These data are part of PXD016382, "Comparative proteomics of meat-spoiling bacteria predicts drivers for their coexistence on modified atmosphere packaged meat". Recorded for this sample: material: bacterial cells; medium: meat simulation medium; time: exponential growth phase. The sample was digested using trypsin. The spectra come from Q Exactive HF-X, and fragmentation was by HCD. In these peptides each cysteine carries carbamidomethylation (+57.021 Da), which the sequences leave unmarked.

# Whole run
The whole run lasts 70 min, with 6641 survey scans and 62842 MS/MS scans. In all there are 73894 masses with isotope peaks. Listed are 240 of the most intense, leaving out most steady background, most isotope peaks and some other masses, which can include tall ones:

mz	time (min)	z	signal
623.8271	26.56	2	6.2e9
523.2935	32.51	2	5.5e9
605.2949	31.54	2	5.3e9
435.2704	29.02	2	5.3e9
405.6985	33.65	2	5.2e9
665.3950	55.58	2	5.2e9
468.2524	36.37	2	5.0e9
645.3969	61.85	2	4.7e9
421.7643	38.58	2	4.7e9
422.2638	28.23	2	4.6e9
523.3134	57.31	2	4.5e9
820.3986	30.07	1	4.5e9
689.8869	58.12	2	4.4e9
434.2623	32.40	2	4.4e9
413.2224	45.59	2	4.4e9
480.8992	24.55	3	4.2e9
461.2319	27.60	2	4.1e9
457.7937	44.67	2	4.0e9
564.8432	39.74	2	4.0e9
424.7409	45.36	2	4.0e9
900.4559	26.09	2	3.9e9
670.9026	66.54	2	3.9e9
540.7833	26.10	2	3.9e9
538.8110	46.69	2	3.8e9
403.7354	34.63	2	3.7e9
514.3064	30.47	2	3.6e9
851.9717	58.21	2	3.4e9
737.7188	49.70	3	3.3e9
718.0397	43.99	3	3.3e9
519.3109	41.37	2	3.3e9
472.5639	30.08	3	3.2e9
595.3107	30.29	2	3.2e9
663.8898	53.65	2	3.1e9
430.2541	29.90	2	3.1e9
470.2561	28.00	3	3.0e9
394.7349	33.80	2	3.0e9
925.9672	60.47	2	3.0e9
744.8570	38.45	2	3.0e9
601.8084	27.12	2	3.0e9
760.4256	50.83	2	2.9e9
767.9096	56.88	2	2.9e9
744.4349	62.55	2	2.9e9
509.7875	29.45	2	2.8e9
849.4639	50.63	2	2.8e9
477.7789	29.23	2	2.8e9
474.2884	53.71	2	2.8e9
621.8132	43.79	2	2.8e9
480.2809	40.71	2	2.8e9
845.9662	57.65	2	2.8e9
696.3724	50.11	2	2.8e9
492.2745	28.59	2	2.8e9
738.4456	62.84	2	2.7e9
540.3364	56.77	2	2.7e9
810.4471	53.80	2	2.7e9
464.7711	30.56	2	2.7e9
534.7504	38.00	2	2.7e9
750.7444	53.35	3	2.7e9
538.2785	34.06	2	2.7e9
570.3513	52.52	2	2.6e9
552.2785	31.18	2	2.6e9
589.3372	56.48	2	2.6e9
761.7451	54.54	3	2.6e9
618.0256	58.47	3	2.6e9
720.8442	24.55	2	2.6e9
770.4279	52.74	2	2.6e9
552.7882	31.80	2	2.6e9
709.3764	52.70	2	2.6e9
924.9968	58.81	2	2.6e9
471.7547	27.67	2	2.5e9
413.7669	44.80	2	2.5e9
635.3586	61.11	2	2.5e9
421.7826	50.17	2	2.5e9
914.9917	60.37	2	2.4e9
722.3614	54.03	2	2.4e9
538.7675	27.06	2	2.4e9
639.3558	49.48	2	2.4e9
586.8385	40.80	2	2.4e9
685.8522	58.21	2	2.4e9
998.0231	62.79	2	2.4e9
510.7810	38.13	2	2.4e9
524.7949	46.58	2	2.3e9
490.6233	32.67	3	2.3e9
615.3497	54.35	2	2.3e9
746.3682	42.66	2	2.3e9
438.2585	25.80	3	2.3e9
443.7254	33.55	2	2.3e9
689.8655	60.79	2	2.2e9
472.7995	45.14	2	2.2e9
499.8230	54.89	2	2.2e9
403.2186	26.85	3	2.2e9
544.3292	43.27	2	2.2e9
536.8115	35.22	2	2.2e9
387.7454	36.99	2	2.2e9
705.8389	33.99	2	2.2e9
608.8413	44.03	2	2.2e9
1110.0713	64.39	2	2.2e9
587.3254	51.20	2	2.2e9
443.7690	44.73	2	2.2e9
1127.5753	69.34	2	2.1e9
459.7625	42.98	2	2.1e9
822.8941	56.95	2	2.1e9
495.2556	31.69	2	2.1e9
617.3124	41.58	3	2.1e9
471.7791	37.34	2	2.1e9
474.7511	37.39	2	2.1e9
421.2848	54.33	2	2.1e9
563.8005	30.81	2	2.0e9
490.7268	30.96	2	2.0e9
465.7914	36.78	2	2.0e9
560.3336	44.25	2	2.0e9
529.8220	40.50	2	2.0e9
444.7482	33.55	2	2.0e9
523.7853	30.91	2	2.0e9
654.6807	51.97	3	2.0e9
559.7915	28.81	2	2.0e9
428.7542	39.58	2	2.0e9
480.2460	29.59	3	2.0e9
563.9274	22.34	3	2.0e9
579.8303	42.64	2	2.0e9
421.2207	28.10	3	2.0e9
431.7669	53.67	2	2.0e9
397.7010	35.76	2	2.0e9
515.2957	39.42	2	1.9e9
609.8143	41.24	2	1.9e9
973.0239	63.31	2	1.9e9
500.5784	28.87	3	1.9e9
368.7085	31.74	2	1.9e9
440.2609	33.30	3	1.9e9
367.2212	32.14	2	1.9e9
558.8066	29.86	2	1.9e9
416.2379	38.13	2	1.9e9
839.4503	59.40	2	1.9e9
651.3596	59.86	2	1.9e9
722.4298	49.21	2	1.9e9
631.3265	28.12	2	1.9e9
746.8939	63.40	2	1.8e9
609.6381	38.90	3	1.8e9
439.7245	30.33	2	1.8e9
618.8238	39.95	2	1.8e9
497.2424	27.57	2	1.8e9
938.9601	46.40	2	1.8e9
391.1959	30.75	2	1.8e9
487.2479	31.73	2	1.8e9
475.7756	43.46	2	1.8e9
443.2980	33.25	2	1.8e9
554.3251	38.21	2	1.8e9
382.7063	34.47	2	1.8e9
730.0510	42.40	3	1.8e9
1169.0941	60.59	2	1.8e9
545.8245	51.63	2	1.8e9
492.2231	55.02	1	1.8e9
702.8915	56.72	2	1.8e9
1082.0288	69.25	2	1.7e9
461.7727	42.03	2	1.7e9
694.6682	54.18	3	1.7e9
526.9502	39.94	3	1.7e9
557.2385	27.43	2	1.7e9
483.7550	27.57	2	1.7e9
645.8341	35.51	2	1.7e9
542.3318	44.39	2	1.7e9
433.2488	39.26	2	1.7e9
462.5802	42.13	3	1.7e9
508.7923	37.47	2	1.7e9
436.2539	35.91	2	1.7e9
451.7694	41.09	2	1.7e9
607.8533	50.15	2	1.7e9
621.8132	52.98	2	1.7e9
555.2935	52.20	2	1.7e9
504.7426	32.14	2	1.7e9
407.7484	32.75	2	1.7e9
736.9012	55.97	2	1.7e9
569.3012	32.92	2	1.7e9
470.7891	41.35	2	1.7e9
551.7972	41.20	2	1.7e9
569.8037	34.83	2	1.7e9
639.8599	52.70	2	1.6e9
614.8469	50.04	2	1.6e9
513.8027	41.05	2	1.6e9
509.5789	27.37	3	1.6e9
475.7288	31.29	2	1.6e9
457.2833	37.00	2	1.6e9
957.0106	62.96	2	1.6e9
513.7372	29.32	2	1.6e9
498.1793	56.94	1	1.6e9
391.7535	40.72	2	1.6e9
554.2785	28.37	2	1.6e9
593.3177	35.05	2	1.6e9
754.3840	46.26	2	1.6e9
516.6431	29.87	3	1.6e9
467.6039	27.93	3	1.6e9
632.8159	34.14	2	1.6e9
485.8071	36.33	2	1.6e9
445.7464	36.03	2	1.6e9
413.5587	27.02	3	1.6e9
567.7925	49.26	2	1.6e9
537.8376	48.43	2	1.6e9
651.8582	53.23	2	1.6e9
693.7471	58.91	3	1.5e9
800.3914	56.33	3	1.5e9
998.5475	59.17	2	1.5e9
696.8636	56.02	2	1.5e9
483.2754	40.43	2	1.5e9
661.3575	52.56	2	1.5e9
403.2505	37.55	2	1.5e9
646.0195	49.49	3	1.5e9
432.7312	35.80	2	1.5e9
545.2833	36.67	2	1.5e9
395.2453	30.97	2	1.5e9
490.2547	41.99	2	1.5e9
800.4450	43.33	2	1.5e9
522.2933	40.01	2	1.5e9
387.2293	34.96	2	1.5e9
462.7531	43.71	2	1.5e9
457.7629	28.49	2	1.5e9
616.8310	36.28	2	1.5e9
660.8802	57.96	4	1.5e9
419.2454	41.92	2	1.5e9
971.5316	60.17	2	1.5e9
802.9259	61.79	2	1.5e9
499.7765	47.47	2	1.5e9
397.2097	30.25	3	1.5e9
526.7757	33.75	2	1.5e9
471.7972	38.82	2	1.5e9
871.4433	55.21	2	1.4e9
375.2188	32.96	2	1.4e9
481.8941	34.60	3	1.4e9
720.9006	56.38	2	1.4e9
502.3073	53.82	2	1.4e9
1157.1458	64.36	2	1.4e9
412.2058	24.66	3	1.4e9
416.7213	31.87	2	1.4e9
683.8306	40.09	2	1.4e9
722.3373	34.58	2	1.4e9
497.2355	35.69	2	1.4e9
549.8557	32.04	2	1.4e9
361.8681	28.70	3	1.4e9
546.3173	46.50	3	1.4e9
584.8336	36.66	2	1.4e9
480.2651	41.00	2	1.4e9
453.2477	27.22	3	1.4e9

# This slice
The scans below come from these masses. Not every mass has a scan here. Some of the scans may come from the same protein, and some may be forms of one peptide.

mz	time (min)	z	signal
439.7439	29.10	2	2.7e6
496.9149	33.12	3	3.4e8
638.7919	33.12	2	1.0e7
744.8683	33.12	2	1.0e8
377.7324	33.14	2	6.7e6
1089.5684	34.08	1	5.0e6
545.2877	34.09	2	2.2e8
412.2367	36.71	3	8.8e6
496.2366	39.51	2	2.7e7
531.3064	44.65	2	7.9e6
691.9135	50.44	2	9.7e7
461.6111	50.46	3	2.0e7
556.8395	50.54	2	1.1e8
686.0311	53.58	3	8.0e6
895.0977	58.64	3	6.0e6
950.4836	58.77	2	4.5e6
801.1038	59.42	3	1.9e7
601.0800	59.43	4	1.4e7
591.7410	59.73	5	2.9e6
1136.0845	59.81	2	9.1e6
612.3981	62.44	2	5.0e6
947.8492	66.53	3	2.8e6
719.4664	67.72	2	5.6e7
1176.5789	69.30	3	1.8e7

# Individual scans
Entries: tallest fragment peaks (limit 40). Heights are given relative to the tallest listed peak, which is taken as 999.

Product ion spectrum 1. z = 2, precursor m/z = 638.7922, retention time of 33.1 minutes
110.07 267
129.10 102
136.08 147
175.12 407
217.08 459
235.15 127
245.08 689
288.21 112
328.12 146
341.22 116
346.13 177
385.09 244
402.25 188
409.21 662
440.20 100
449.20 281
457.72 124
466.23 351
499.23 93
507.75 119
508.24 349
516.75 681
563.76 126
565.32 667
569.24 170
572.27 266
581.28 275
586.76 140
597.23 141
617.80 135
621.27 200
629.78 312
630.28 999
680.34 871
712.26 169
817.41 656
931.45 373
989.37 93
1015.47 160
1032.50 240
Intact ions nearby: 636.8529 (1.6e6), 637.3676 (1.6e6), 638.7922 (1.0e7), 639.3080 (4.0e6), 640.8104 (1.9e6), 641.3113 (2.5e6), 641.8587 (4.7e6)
First choice: DETNHDYNLR, near certain, 99%
Fragment matches:
110.07 267 imm. H
129.10 102 ?
136.08 147 imm. Y
175.12 407 y1
217.08 459 a2
235.15 127 ?
245.08 689 b2
288.21 112 y2
328.12 146 b3-18
341.22 116 ?
346.13 177 b3
385.09 244 ?
402.25 188 y3
409.21 662 y6^2
440.20 100 ?
449.20 281 ?
457.72 124 y7-17^2
466.23 351 y7^2
499.23 93 ?
507.75 119 y8-18^2
508.24 349 y8-17^2
516.75 681 y8^2
563.76 126 ?
565.32 667 y4
569.24 170 a5
572.27 266 y9-18^2
581.28 275 y9^2
586.76 140 ?
597.23 141 b5
617.80 135 ?
621.27 200 ?
629.78 312 p-18^2
630.28 999 p-17^2
680.34 871 y5
712.26 169 b6
817.41 656 y6
931.45 373 y7
989.37 93 b8
1015.47 160 y8-17
1032.50 240 y8

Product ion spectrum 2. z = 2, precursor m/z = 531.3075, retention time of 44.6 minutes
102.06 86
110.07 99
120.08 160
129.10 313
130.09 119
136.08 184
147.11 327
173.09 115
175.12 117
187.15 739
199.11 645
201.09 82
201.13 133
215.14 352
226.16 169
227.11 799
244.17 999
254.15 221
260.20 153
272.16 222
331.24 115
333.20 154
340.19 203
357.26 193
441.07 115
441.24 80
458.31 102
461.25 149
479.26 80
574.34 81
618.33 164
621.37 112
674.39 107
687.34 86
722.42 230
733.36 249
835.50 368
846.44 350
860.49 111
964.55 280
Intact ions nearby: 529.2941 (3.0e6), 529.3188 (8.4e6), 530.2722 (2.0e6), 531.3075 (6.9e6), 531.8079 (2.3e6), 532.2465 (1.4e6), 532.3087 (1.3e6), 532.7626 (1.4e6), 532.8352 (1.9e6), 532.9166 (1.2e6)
First choice: PELTYTLPK, near certain, 99%
Fragment matches:
102.06 86 imm. E
110.07 99 ?
120.08 160 ?
129.10 313 y1-18
130.09 119 y1-17
136.08 184 imm. Y
147.11 327 y1
173.09 115 ?
175.12 117 ?
187.15 739 int LT-28
199.11 645 a2
201.09 82 ?
201.13 133 ?
215.14 352 int LT
226.16 169 y2-18
227.11 799 b2
244.17 999 y2
254.15 221 ?
260.20 153 ?
272.16 222 ?
331.24 115 ?
333.20 154 ?
340.19 203 b3
357.26 193 y3
441.07 115 ?
441.24 80 b4
458.31 102 y4
461.25 149 ?
479.26 80 int LTYT
574.34 81 ?
618.33 164 ?
621.37 112 y5
674.39 107 ?
687.34 86 b6-18
722.42 230 y6
733.36 249 ?
835.50 368 y7
846.44 350 ?
860.49 111 ?
964.55 280 y8

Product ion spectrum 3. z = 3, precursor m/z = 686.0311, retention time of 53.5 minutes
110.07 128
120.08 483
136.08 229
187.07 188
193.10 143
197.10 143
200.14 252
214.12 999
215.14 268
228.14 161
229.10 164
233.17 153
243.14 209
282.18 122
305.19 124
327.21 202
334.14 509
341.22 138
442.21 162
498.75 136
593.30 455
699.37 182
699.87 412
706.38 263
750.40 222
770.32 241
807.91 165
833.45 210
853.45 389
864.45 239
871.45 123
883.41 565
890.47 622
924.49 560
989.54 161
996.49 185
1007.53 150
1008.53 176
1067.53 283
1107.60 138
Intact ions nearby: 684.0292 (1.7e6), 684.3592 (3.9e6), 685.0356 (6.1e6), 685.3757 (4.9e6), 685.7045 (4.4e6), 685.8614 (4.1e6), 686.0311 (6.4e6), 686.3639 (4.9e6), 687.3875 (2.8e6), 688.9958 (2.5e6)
First choice: RDGYDYLLAVGGGSVIDGTK, very likely, 90%
Fragment matches:
110.07 128 ?
120.08 483 ?
136.08 229 imm. Y
187.07 188 ?
193.10 143 ?
197.10 143 ?
200.14 252 ?
214.12 999 int VGG
215.14 268 ?
228.14 161 int AVG
229.10 164 ?
233.17 153 ?
243.14 209 ?
282.18 122 ?
305.19 124 y3
327.21 202 ?
334.14 509 ?
341.22 138 int LAVG
442.21 162 b7^2
498.75 136 b8^2
593.30 455 ?
699.37 182 ?
699.87 412 ?
706.38 263 ?
750.40 222 ?
770.32 241 b6
807.91 165 ?
833.45 210 y9
853.45 389 ?
864.45 239 y17^2
871.45 123 ?
883.41 565 b7
890.47 622 y10
924.49 560 ?
989.54 161 y11
996.49 185 b8
1007.53 150 ?
1008.53 176 ?
1067.53 283 b9
1107.60 138 ?
Probable co-eluting peptide: GEFIAFIGTSGSGK (2+, m/z 685.86): b2 187.07, b3 334.14, y7 593.30, y8 706.38, y9 853.45, y10 924.49

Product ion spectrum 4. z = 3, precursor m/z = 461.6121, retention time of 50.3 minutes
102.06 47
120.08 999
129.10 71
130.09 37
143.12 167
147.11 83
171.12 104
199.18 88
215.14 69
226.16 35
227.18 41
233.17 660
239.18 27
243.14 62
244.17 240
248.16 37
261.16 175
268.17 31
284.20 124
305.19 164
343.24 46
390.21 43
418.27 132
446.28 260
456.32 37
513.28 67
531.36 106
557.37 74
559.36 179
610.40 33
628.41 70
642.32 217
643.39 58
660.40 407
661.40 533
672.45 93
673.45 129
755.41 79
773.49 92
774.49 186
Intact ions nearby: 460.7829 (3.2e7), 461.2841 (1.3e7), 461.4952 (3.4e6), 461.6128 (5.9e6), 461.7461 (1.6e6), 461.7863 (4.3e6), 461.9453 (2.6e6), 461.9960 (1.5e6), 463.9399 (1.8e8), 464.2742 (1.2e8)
First choice: NRIEELATLVPK, near certain, 99%
Fragment matches:
102.06 47 imm. E
120.08 999 ?
129.10 71 y1-18
130.09 37 y1-17
143.12 167 ?
147.11 83 y1
171.12 104 ?
199.18 88 ?
215.14 69 ?
226.16 35 y2-18
227.18 41 ?
233.17 660 ?
239.18 27 ?
243.14 62 ?
244.17 240 y2
248.16 37 ?
261.16 175 ?
268.17 31 ?
284.20 124 ?
305.19 164 ?
343.24 46 y3
390.21 43 ?
418.27 132 ?
446.28 260 ?
456.32 37 y4
513.28 67 b4
531.36 106 ?
557.37 74 y5
559.36 179 ?
610.40 33 y6-18
628.41 70 y6
642.32 217 ?
643.39 58 ?
660.40 407 ?
661.40 533 ?
672.45 93 ?
673.45 129 ?
755.41 79 b6
773.49 92 ?
774.49 186 ?
Probable co-eluting peptide: FLEIIGTK (2+, m/z 460.78): y2 248.16, b2 261.16, y3 305.19, b3 390.21, y4 418.27, y5 531.36, y6 660.40, y7 773.49

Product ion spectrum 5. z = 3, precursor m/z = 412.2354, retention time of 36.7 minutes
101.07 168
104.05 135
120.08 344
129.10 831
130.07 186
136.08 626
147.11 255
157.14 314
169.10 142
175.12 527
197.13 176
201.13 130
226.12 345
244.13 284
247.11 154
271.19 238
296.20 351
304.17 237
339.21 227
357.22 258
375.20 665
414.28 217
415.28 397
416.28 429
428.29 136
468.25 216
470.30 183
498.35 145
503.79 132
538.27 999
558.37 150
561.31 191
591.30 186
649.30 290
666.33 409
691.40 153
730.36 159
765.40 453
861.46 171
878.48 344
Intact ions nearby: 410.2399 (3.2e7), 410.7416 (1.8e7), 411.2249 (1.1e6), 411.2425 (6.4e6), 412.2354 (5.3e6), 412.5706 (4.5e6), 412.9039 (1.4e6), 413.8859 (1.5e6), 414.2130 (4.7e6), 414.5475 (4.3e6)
First choice: LDKLVQYAER, near certain, 99%
Fragment matches:
101.07 168 imm. Q
104.05 135 ?
120.08 344 ?
129.10 831 ?
130.07 186 ?
136.08 626 imm. Y
147.11 255 ?
157.14 314 ?
169.10 142 ?
175.12 527 y1
197.13 176 ?
201.13 130 a2
226.12 345 ?
244.13 284 int DK
247.11 154 ?
271.19 238 ?
296.20 351 ?
304.17 237 y2
339.21 227 b3-18
357.22 258 b3
375.20 665 y3
414.28 217 ?
415.28 397 ?
416.28 429 ?
428.29 136 ?
468.25 216 ?
470.30 183 b4
498.35 145 ?
503.79 132 y8^2
538.27 999 y4
558.37 150 ?
561.31 191 y9^2
591.30 186 ?
649.30 290 y5-17
666.33 409 y5
691.40 153 ?
730.36 159 ?
765.40 453 y6
861.46 171 y7-17
878.48 344 y7

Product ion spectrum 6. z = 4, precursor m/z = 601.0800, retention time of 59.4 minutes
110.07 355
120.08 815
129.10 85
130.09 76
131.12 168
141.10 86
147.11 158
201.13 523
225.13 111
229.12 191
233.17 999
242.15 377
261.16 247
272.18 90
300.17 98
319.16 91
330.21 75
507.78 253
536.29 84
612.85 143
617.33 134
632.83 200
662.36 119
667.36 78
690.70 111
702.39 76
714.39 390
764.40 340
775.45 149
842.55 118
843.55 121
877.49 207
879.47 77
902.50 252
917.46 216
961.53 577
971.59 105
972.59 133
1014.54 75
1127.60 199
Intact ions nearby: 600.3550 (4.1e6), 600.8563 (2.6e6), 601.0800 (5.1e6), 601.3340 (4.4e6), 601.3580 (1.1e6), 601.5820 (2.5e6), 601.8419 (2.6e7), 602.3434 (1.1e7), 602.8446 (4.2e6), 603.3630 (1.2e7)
First choice: FIAAGALFDRDPIHIFGAGIGDK, very likely, 90%
Fragment matches:
110.07 355 imm. H
120.08 815 imm. F
129.10 85 y1-18
130.09 76 y1-17
131.12 168 ?
141.10 86 ?
147.11 158 y1
201.13 523 ?
225.13 111 ?
229.12 191 ?
233.17 999 a2
242.15 377 int GAL
261.16 247 b2
272.18 90 ?
300.17 98 ?
319.16 91 y3
330.21 75 ?
507.78 253 y10^2
536.29 84 ?
612.85 143 y12^2
617.33 134 y7
632.83 200 ?
662.36 119 ?
667.36 78 ?
690.70 111 y20^3
702.39 76 ?
714.39 390 y21^3
764.40 340 y8
775.45 149 ?
842.55 118 ?
843.55 121 ?
877.49 207 y9
879.47 77 y16^2
902.50 252 ?
917.46 216 ?
961.53 577 ?
971.59 105 ?
972.59 133 ?
1014.54 75 y10
1127.60 199 ?

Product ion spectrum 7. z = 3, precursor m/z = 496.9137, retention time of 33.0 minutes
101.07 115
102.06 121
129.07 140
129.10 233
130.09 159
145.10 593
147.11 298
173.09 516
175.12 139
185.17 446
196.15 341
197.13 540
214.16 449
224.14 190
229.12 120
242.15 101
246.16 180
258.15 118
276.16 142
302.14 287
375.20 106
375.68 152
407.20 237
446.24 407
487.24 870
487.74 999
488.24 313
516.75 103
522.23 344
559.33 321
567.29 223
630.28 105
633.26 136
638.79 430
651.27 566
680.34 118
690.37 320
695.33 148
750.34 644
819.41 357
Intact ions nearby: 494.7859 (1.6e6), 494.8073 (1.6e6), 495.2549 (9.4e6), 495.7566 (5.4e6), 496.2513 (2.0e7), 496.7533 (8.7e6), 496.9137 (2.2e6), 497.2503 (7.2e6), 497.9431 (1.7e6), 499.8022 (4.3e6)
Relative to scan 1, this peptide measures about 212.15 Da heavier. The two peak together, so the shorter may have broken off the longer in the ion source. Shared peaks include that scan's y1, y5 and y8^2.
First choice: VIDETNHDYNLR, very likely, 90%
Fragment matches:
101.07 115 ?
102.06 121 imm. E
129.07 140 ?
129.10 233 ?
130.09 159 ?
145.10 593 ?
147.11 298 ?
173.09 516 ?
175.12 139 y1
185.17 446 a2
196.15 341 ?
197.13 540 ?
214.16 449 ?
224.14 190 ?
229.12 120 ?
242.15 101 ?
246.16 180 ?
258.15 118 ?
276.16 142 ?
302.14 287 ?
375.20 106 ?
375.68 152 ?
407.20 237 ?
446.24 407 ?
487.24 870 ?
487.74 999 ?
488.24 313 ?
516.75 103 y8^2
522.23 344 ?
559.33 321 ?
567.29 223 ?
630.28 105 y10-17^2
633.26 136 ?
638.79 430 y10^2
651.27 566 ?
680.34 118 y5
690.37 320 ?
695.33 148 y11^2
750.34 644 ?
819.41 357 ?
Probable co-eluting peptide: TAEMIAEAR (2+, m/z 496.25): b2 173.09, y2 246.16, b3 302.14, y3 375.20, y4 446.24, y5 559.33, y6 690.37, y7 819.41

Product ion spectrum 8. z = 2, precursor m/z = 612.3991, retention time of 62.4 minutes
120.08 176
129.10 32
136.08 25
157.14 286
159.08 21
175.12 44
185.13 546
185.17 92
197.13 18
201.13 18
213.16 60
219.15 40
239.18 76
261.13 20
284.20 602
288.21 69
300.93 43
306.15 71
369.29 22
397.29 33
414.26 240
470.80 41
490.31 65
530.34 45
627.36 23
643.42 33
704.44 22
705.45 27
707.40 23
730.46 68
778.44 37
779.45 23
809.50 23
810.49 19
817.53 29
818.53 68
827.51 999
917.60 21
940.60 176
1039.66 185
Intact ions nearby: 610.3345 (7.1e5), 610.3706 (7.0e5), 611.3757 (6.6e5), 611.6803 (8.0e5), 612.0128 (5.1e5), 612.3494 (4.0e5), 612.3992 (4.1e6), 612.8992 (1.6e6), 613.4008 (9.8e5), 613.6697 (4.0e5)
First choice: AIVLPSLLEIR, near certain, 99%
Fragment matches:
120.08 176 ?
129.10 32 ?
136.08 25 ?
157.14 286 a2
159.08 21 ?
175.12 44 y1
185.13 546 b2
185.17 92 int IV-28
197.13 18 ?
201.13 18 int SL
213.16 60 int IV
219.15 40 ?
239.18 76 ?
261.13 20 ?
284.20 602 b3
288.21 69 y2
300.93 43 ?
306.15 71 ?
369.29 22 a4
397.29 33 b4
414.26 240 y7^2
470.80 41 y8^2
490.31 65 ?
530.34 45 y4
627.36 23 ?
643.42 33 y5
704.44 22 ?
705.45 27 ?
707.40 23 ?
730.46 68 y6
778.44 37 ?
779.45 23 ?
809.50 23 y7-18
810.49 19 y7-17
817.53 29 ?
818.53 68 ?
827.51 999 y7
917.60 21 ?
940.60 176 y8
1039.66 185 y9

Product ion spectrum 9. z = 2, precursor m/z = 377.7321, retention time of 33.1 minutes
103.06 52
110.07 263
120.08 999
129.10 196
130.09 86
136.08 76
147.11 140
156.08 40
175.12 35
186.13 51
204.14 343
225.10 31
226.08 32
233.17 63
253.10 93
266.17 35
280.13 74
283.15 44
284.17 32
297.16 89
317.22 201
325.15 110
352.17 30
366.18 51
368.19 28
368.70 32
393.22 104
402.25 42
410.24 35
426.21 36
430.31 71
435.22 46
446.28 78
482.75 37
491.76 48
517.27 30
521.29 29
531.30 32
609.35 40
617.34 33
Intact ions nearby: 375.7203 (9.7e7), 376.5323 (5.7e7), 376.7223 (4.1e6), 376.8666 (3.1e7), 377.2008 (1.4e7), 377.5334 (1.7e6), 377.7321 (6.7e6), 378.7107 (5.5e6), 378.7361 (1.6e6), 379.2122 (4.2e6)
First choice: unassigned

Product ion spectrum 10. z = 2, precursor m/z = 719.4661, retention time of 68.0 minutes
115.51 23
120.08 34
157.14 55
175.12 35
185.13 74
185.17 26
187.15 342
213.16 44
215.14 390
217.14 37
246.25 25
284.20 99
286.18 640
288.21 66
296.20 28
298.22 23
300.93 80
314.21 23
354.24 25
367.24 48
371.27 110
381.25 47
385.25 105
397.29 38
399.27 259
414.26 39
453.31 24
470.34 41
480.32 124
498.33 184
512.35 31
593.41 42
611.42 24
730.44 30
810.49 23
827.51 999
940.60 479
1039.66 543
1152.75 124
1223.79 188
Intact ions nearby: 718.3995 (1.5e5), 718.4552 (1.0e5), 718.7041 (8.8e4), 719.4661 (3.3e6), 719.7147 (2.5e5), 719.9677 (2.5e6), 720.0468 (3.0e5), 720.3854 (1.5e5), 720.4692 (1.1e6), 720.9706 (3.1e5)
Compared with scan 8, the neutral mass is about 214.13 Da heavier. The peaks in common include that scan's y1, y2, y7, y7^2, y8 and y9. Moved by the same mass: scan 8's b2 to 399.27 (b4 here), b3 to 498.33 (b5 here), b4 to 611.42 (b6 here).
First choice: TLAIVLPSLLEIR, near certain, 99%
Fragment matches:
115.51 23 ?
120.08 34 ?
157.14 55 int LA-28
175.12 35 y1
185.13 74 int LA
185.17 26 int IV-28
187.15 342 a2
213.16 44 int IV
215.14 390 b2
217.14 37 ?
246.25 25 ?
284.20 99 int AIV
286.18 640 b3
288.21 66 y2
296.20 28 int SLL-18
298.22 23 int LAI
300.93 80 ?
314.21 23 int SLL
354.24 25 ?
367.24 48 ?
371.27 110 a4
381.25 47 b4-18
385.25 105 ?
397.29 38 int LAIV
399.27 259 b4
414.26 39 y7^2
453.31 24 ?
470.34 41 a5
480.32 124 b5-18
498.33 184 b5
512.35 31 ?
593.41 42 b6-18
611.42 24 b6
730.44 30 ?
810.49 23 ?
827.51 999 y7
940.60 479 y8
1039.66 543 y9
1152.75 124 y10
1223.79 188 y11

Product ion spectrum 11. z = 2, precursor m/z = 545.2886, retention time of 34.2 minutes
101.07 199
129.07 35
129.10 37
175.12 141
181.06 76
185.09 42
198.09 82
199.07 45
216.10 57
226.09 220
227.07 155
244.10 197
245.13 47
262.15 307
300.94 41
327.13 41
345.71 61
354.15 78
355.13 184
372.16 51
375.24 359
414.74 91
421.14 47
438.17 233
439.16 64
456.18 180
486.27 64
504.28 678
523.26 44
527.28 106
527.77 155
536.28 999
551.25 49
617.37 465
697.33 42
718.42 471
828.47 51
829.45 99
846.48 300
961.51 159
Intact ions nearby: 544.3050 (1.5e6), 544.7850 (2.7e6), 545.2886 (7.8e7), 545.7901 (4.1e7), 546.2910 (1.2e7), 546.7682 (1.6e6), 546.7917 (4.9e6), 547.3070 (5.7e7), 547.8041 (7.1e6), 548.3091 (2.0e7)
First choice: QDQTLEISR, near certain, 99%
Fragment matches:
101.07 199 a1
129.07 35 ?
129.10 37 ?
175.12 141 y1
181.06 76 ?
185.09 42 ?
198.09 82 ?
199.07 45 ?
216.10 57 a2
226.09 220 b2-18
227.07 155 b2-17
244.10 197 b2
245.13 47 y2-17
262.15 307 y2
300.94 41 ?
327.13 41 ?
345.71 61 ?
354.15 78 b3-18
355.13 184 b3-17
372.16 51 b3
375.24 359 y3
414.74 91 y7-18^2
421.14 47 ?
438.17 233 ?
439.16 64 ?
456.18 180 b4-17
486.27 64 y4-18
504.28 678 y4
523.26 44 ?
527.28 106 ?
527.77 155 ?
536.28 999 p-18^2
551.25 49 ?
617.37 465 y5
697.33 42 b6-18
718.42 471 y6
828.47 51 y7-18
829.45 99 y7-17
846.48 300 y7
961.51 159 y8

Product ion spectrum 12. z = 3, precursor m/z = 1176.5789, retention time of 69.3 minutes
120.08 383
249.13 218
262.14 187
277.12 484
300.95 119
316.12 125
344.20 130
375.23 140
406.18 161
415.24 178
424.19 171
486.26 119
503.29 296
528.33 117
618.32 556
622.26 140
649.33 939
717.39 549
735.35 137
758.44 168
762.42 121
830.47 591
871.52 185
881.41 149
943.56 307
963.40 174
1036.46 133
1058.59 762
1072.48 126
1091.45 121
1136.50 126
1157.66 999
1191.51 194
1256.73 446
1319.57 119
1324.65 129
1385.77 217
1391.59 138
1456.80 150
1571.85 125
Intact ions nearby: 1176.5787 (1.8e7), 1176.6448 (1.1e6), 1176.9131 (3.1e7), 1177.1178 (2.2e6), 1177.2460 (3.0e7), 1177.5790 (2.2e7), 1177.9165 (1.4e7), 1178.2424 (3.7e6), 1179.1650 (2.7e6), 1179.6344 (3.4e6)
First choice: EFFESLGAPTHFSDYDLDAEVVDILVDQLDK, near certain, 99%
Fragment matches:
120.08 383 imm. F
249.13 218 a2
262.14 187 y2
277.12 484 b2
300.95 119 ?
316.12 125 int DAE
344.20 130 ?
375.23 140 y3
406.18 161 b3-18
415.24 178 ?
424.19 171 b3
486.26 119 y4-17
503.29 296 y4
528.33 117 ?
618.32 556 y5
622.26 140 b5-18
649.33 939 ?
717.39 549 y6
735.35 137 b6-18
758.44 168 ?
762.42 121 ?
830.47 591 y7
871.52 185 ?
881.41 149 b8
943.56 307 y8
963.40 174 ?
1036.46 133 b18^2
1058.59 762 y9
1072.48 126 ?
1091.45 121 ?
1136.50 126 b20^2
1157.66 999 y10
1191.51 194 ?
1256.73 446 y11
1319.57 119 ?
1324.65 129 ?
1385.77 217 y12
1391.59 138 ?
1456.80 150 y13
1571.85 125 y14

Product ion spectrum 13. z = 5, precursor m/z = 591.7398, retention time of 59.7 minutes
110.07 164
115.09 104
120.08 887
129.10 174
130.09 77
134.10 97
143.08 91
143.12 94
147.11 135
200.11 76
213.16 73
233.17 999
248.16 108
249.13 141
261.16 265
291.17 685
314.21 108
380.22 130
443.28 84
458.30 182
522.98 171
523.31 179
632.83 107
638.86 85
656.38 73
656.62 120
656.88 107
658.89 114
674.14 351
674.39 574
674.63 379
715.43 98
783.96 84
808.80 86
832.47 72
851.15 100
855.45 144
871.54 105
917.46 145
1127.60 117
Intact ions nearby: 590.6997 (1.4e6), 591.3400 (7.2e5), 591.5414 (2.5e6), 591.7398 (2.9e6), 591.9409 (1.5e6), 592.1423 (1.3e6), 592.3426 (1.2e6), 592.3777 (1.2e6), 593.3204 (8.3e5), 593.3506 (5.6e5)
First choice: FIAAGALFDRDPIHIFGAGIGDKLPITK isolated at M+1, very likely, 90%
Fragment matches:
110.07 164 imm. H
115.09 104 int AA-28
120.08 887 imm. F
129.10 174 y1-18
130.09 77 y1-17
134.10 97 ?
143.08 91 int AA
143.12 94 ?
147.11 135 y1
200.11 76 int AAG
213.16 73 ?
233.17 999 a2
248.16 108 y2
249.13 141 ?
261.16 265 b2
291.17 685 ?
314.21 108 ?
380.22 130 ?
443.28 84 ?
458.30 182 y4
522.98 171 y15^3
523.31 179 y15^3 13C
632.83 107 ?
638.86 85 ?
656.38 73 ?
656.62 120 ?
656.88 107 ?
658.89 114 y13^2
674.14 351 ?
674.39 574 ?
674.63 379 ?
715.43 98 y14^2
783.96 84 y15^2
808.80 86 ?
832.47 72 ?
851.15 100 y24^3
855.45 144 ?
871.54 105 y8
917.46 145 ?
1127.60 117 ?

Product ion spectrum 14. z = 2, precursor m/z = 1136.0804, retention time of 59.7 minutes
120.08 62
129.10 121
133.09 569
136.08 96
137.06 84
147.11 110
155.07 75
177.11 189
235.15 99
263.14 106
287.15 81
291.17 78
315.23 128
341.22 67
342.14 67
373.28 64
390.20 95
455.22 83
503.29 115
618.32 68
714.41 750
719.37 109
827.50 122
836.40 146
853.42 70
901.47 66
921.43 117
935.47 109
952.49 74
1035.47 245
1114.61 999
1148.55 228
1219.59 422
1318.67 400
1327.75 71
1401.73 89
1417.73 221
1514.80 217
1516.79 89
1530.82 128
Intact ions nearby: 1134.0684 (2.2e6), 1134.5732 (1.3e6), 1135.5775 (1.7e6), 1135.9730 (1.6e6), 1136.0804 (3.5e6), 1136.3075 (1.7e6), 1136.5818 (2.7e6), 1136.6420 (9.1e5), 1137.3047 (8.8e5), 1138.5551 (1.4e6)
First choice: VYENSFLVVALNSDTDLNEK isolated at M+1, near certain, 99%
Fragment matches:
120.08 62 imm. F
129.10 121 y1-18
133.09 569 ?
136.08 96 imm. Y
137.06 84 ?
147.11 110 y1
155.07 75 ?
177.11 189 ?
235.15 99 a2
263.14 106 b2
287.15 81 ?
291.17 78 ?
315.23 128 ?
341.22 67 ?
342.14 67 ?
373.28 64 ?
390.20 95 y3
455.22 83 ?
503.29 115 y4
618.32 68 y5
714.41 750 ?
719.37 109 y6
827.50 122 ?
836.40 146 b7-17
853.42 70 b7
901.47 66 ?
921.43 117 y8
935.47 109 b8-17
952.49 74 b8
1035.47 245 y9
1114.61 999 ?
1148.55 228 y10
1219.59 422 y11
1318.67 400 y12
1327.75 71 ?
1401.73 89 ?
1417.73 221 y13
1514.80 217 ?
1516.79 89 ?
1530.82 128 y14

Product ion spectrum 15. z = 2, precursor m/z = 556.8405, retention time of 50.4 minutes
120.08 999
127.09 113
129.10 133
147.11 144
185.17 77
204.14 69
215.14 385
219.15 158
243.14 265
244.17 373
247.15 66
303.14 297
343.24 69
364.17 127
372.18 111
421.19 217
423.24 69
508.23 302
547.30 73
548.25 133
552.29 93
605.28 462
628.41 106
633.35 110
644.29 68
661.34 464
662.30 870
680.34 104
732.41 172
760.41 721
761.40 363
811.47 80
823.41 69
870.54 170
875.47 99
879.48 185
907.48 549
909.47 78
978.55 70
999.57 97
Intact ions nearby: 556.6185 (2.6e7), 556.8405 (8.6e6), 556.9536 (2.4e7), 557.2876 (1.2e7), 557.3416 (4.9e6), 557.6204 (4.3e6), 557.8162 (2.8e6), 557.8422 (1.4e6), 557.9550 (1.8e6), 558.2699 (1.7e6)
Compared with scan 4, the neutral mass is about 270.15 Da lighter. The peaks in common include scan 4's y1, y2, y3 and y6. Shifted by that mass: scan 4's b4 to 243.14 (b2 here).
First choice: IEELATLVPK, near certain, 99%
Fragment matches:
120.08 999 ?
127.09 113 ?
129.10 133 y1-18
147.11 144 y1
185.17 77 ?
204.14 69 ?
215.14 385 a2
219.15 158 ?
243.14 265 b2
244.17 373 y2
247.15 66 ?
303.14 297 ?
343.24 69 y3
364.17 127 ?
372.18 111 b3
421.19 217 ?
423.24 69 ?
508.23 302 ?
547.30 73 ?
548.25 133 ?
552.29 93 ?
605.28 462 ?
628.41 106 y6
633.35 110 ?
644.29 68 ?
661.34 464 ?
662.30 870 ?
680.34 104 ?
732.41 172 ?
760.41 721 ?
761.40 363 ?
811.47 80 ?
823.41 69 ?
870.54 170 y8
875.47 99 ?
879.48 185 ?
907.48 549 ?
909.47 78 ?
978.55 70 ?
999.57 97 ?
Probable co-eluting peptide: DREFIVFVGPSGCGK (3+, m/z 556.62): y2 204.14, y3 364.17, y4 421.19, y5 508.23, b4 548.25, y6 605.28, b5 661.34, y7 662.30, b6 760.41, b7 907.48

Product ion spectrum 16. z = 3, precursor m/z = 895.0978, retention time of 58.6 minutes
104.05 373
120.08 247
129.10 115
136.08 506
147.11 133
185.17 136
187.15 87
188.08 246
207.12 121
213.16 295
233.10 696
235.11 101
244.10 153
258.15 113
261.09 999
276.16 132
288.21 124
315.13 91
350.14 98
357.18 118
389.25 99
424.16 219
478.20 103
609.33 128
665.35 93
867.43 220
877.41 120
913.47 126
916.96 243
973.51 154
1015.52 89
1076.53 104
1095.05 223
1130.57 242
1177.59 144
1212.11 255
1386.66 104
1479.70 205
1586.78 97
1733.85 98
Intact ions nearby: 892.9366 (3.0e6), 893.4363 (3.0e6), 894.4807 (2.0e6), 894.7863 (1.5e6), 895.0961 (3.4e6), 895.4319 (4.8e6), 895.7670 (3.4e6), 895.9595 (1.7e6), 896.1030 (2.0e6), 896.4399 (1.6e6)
First choice: MEYADQIVFTVEDKEFEGYIEK, near certain, 99%
Fragment matches:
104.05 373 imm. M
120.08 247 imm. F
129.10 115 y1-18
136.08 506 imm. Y
147.11 133 y1
185.17 136 int IV-28
187.15 87 ?
188.08 246 ?
207.12 121 int YA-28
213.16 295 int IV
233.10 696 a2
235.11 101 int YA
244.10 153 int DQ
258.15 113 y2-18
261.09 999 b2
276.16 132 y2
288.21 124 ?
315.13 91 int ADQ
350.14 98 int YAD
357.18 118 int DQI
389.25 99 y3
424.16 219 b3
478.20 103 int YADQ
609.33 128 y5
665.35 93 ?
867.43 220 y14^2
877.41 120 ?
913.47 126 ?
916.96 243 y15^2
973.51 154 y16^2
1015.52 89 ?
1076.53 104 ?
1095.05 223 y18^2
1130.57 242 y19^2
1177.59 144 ?
1212.11 255 y20^2
1386.66 104 y11
1479.70 205 ?
1586.78 97 y13
1733.85 98 y14

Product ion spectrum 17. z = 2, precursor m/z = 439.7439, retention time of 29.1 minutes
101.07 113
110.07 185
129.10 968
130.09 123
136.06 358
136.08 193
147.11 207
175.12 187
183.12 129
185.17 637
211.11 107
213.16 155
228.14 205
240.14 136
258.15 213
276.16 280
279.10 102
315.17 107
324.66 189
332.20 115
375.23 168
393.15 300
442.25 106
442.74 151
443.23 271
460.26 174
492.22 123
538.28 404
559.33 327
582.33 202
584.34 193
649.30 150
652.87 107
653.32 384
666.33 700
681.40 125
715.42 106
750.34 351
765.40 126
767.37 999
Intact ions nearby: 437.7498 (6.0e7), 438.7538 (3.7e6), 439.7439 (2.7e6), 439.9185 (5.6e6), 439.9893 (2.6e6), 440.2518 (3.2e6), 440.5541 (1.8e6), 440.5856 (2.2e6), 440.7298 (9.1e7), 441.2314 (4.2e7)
First choice: none found

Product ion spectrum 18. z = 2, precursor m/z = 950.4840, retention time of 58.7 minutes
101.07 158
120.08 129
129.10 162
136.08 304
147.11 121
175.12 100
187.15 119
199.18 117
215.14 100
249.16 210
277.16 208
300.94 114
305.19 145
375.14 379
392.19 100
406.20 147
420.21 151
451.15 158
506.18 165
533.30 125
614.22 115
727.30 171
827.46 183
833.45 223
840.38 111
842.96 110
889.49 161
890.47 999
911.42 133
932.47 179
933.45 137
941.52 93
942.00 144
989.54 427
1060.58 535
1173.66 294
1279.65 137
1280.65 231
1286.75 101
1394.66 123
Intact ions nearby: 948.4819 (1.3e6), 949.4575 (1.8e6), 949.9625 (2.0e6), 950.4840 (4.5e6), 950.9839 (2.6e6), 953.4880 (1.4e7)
Against scan 3, the neutral mass is about 156.12 Da lighter. Recurring here: scan 3's y3, y9, y10 and y11. Shifted by that mass: scan 3's b7 to 727.30 (b6 here), b8 to 840.38 (b7 here), b9 to 911.42 (b8 here).
First choice: DGYDYLLAVGGGSVIDGTK, near certain, 99%
Fragment matches:
101.07 158 ?
120.08 129 ?
129.10 162 y1-18
136.08 304 imm. Y
147.11 121 y1
175.12 100 ?
187.15 119 ?
199.18 117 ?
215.14 100 ?
249.16 210 int YL-28
277.16 208 int YL
300.94 114 ?
305.19 145 y3
375.14 379 ?
392.19 100 int DYL
406.20 147 ?
420.21 151 y4
451.15 158 b4
506.18 165 ?
533.30 125 y5
614.22 115 b5
727.30 171 b6
827.46 183 ?
833.45 223 y9
840.38 111 b7
842.96 110 ?
889.49 161 ?
890.47 999 y10
911.42 133 b8
932.47 179 ?
933.45 137 ?
941.52 93 ?
942.00 144 ?
989.54 427 y11
1060.58 535 y12
1173.66 294 y13
1279.65 137 ?
1280.65 231 ?
1286.75 101 y14
1394.66 123 ?

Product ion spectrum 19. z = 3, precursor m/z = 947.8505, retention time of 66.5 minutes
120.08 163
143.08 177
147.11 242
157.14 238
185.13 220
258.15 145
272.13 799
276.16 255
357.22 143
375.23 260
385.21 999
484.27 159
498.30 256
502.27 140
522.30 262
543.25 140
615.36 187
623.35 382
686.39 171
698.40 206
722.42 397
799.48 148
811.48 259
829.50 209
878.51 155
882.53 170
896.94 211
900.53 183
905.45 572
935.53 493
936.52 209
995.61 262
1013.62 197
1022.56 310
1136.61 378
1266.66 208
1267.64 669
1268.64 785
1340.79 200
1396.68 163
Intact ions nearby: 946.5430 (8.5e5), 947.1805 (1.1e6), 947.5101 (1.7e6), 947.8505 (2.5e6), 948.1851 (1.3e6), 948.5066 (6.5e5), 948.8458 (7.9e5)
First choice: ALPFGSILTLPATGSEM(ox)NSGGVVTFVEK isolated at M+3, very likely, 90%
Fragment matches:
120.08 163 imm. F
143.08 177 ?
147.11 242 y1
157.14 238 a2
185.13 220 b2
258.15 145 y2-18
272.13 799 ?
276.16 255 y2
357.22 143 y3-18
375.23 260 y3
385.21 999 ?
484.27 159 ?
498.30 256 ?
502.27 140 int PFGSI
522.30 262 y4
543.25 140 int PATGSE
615.36 187 ?
623.35 382 y5
686.39 171 b7
698.40 206 ?
722.42 397 y6
799.48 148 b8
811.48 259 ?
829.50 209 ?
878.51 155 y8
882.53 170 b9-18
896.94 211 ?
900.53 183 b9
905.45 572 ?
935.53 493 y9
936.52 209 ?
995.61 262 b10-18
1013.62 197 b10
1022.56 310 y10
1136.61 378 y11
1266.66 208 ?
1267.64 669 ?
1268.64 785 ?
1340.79 200 ?
1396.68 163 ?

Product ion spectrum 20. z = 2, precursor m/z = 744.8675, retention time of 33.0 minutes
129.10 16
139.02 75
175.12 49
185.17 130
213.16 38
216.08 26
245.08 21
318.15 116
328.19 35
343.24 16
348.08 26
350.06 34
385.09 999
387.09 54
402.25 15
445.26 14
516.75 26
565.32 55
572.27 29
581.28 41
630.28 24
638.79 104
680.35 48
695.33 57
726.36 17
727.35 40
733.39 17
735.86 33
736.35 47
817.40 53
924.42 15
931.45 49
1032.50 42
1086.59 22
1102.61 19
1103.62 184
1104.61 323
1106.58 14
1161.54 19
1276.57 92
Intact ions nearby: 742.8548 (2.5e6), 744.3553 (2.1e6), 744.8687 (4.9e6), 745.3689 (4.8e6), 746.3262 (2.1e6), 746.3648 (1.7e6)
Same neutral mass as scan 7, in a different charge state and at about the same time. Shared peaks include scan 7's y1, y5, y8^2, y10^2 and y11^2.
First choice: VIDETNHDYNLR, near certain, 99%
Fragment matches:
129.10 16 ?
139.02 75 ?
175.12 49 y1
185.17 130 a2
213.16 38 b2
216.08 26 ?
245.08 21 ?
318.15 116 ?
328.19 35 b3
343.24 16 ?
348.08 26 ?
350.06 34 ?
385.09 999 ?
387.09 54 ?
402.25 15 y3
445.26 14 ?
516.75 26 y8^2
565.32 55 y4
572.27 29 y9-18^2
581.28 41 y9^2
630.28 24 y10-17^2
638.79 104 y10^2
680.35 48 y5
695.33 57 y11^2
726.36 17 ?
727.35 40 ?
733.39 17 ?
735.86 33 p-18^2
736.35 47 p-17^2
817.40 53 y6
924.42 15 b8
931.45 49 y7
1032.50 42 y8
1086.59 22 ?
1102.61 19 ?
1103.62 184 ?
1104.61 323 ?
1106.58 14 ?
1161.54 19 y9
1276.57 92 y10

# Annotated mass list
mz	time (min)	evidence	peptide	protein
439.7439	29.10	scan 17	unknown	-
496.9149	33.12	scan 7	VIDETNHDYNLR	Iron-containing alcohol dehydrogenase (A0AAW9K951)
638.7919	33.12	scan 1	DETNHDYNLR	Iron-containing alcohol dehydrogenase (A0AAW9K951)
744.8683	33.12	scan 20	VIDETNHDYNLR	Iron-containing alcohol dehydrogenase (A0AAW9K951)
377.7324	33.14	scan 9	unknown	-
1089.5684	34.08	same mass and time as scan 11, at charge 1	QDQTLEISR	Iron-containing alcohol dehydrogenase (A0AAW9K951)
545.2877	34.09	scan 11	QDQTLEISR	Iron-containing alcohol dehydrogenase (A0AAW9K951)
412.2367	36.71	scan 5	LDKLVQYAER	Iron-containing alcohol dehydrogenase (A0AAW9K951)
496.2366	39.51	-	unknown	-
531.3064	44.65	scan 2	PELTYTLPK	Iron-containing alcohol dehydrogenase (A0AAW9K951)
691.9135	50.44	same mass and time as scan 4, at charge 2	NRIEELATLVPK	Iron-containing alcohol dehydrogenase (A0AAW9K951)
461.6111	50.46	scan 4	NRIEELATLVPK	Iron-containing alcohol dehydrogenase (A0AAW9K951)
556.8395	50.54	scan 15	IEELATLVPK	Iron-containing alcohol dehydrogenase (A0AAW9K951)
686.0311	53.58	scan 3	RDGYDYLLAVGGGSVIDGTK	Iron-containing alcohol dehydrogenase (A0AAW9K951)
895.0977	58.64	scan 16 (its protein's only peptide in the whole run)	MEYADQIVFTVEDKEFEGYIEK	DUF2187 domain-containing protein (A0AAW9K078) (rests on one peptide)
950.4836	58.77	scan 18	DGYDYLLAVGGGSVIDGTK	Iron-containing alcohol dehydrogenase (A0AAW9K951)
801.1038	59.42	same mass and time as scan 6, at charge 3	FIAAGALFDRDPIHIFGAGIGDK	Iron-containing alcohol dehydrogenase (A0AAW9K951)
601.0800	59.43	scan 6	FIAAGALFDRDPIHIFGAGIGDK	Iron-containing alcohol dehydrogenase (A0AAW9K951)
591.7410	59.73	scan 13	FIAAGALFDRDPIHIFGAGIGDKLPITK isolated at M+1	Iron-containing alcohol dehydrogenase (A0AAW9K951)
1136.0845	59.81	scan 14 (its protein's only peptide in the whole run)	VYENSFLVVALNSDTDLNEK isolated at M+1	DUF2187 domain-containing protein (A0AAW9K078) (rests on one peptide)
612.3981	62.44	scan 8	AIVLPSLLEIR	Iron-containing alcohol dehydrogenase (A0AAW9K951)
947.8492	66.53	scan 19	ALPFGSILTLPATGSEM(ox)NSGGVVTFVEK isolated at M+3	Iron-containing alcohol dehydrogenase (A0AAW9K951)
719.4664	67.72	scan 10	TLAIVLPSLLEIR	Iron-containing alcohol dehydrogenase (A0AAW9K951)
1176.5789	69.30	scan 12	EFFESLGAPTHFSDYDLDAEVVDILVDQLDK	Iron-containing alcohol dehydrogenase (A0AAW9K951)

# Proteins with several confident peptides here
- Scans 1, 2, 3, 4, 5, 6, 7, 8, 10, 11, 12, 13, 15, 18, 19 and 20: 15 peptides of Iron-containing alcohol dehydrogenase (RAK27_15485, A0AAW9K951). These scans cover residues 21-32, 87-162, 182-190, 236-247, 290-302, 307-316, 338-368 and 378-386 of its 393 residues.
- Scans 14 and 16: 2 peptides of DUF2187 domain-containing protein (RAK27_00765, A0AAW9K078). These scans cover residues 1-42 of its 61 residues.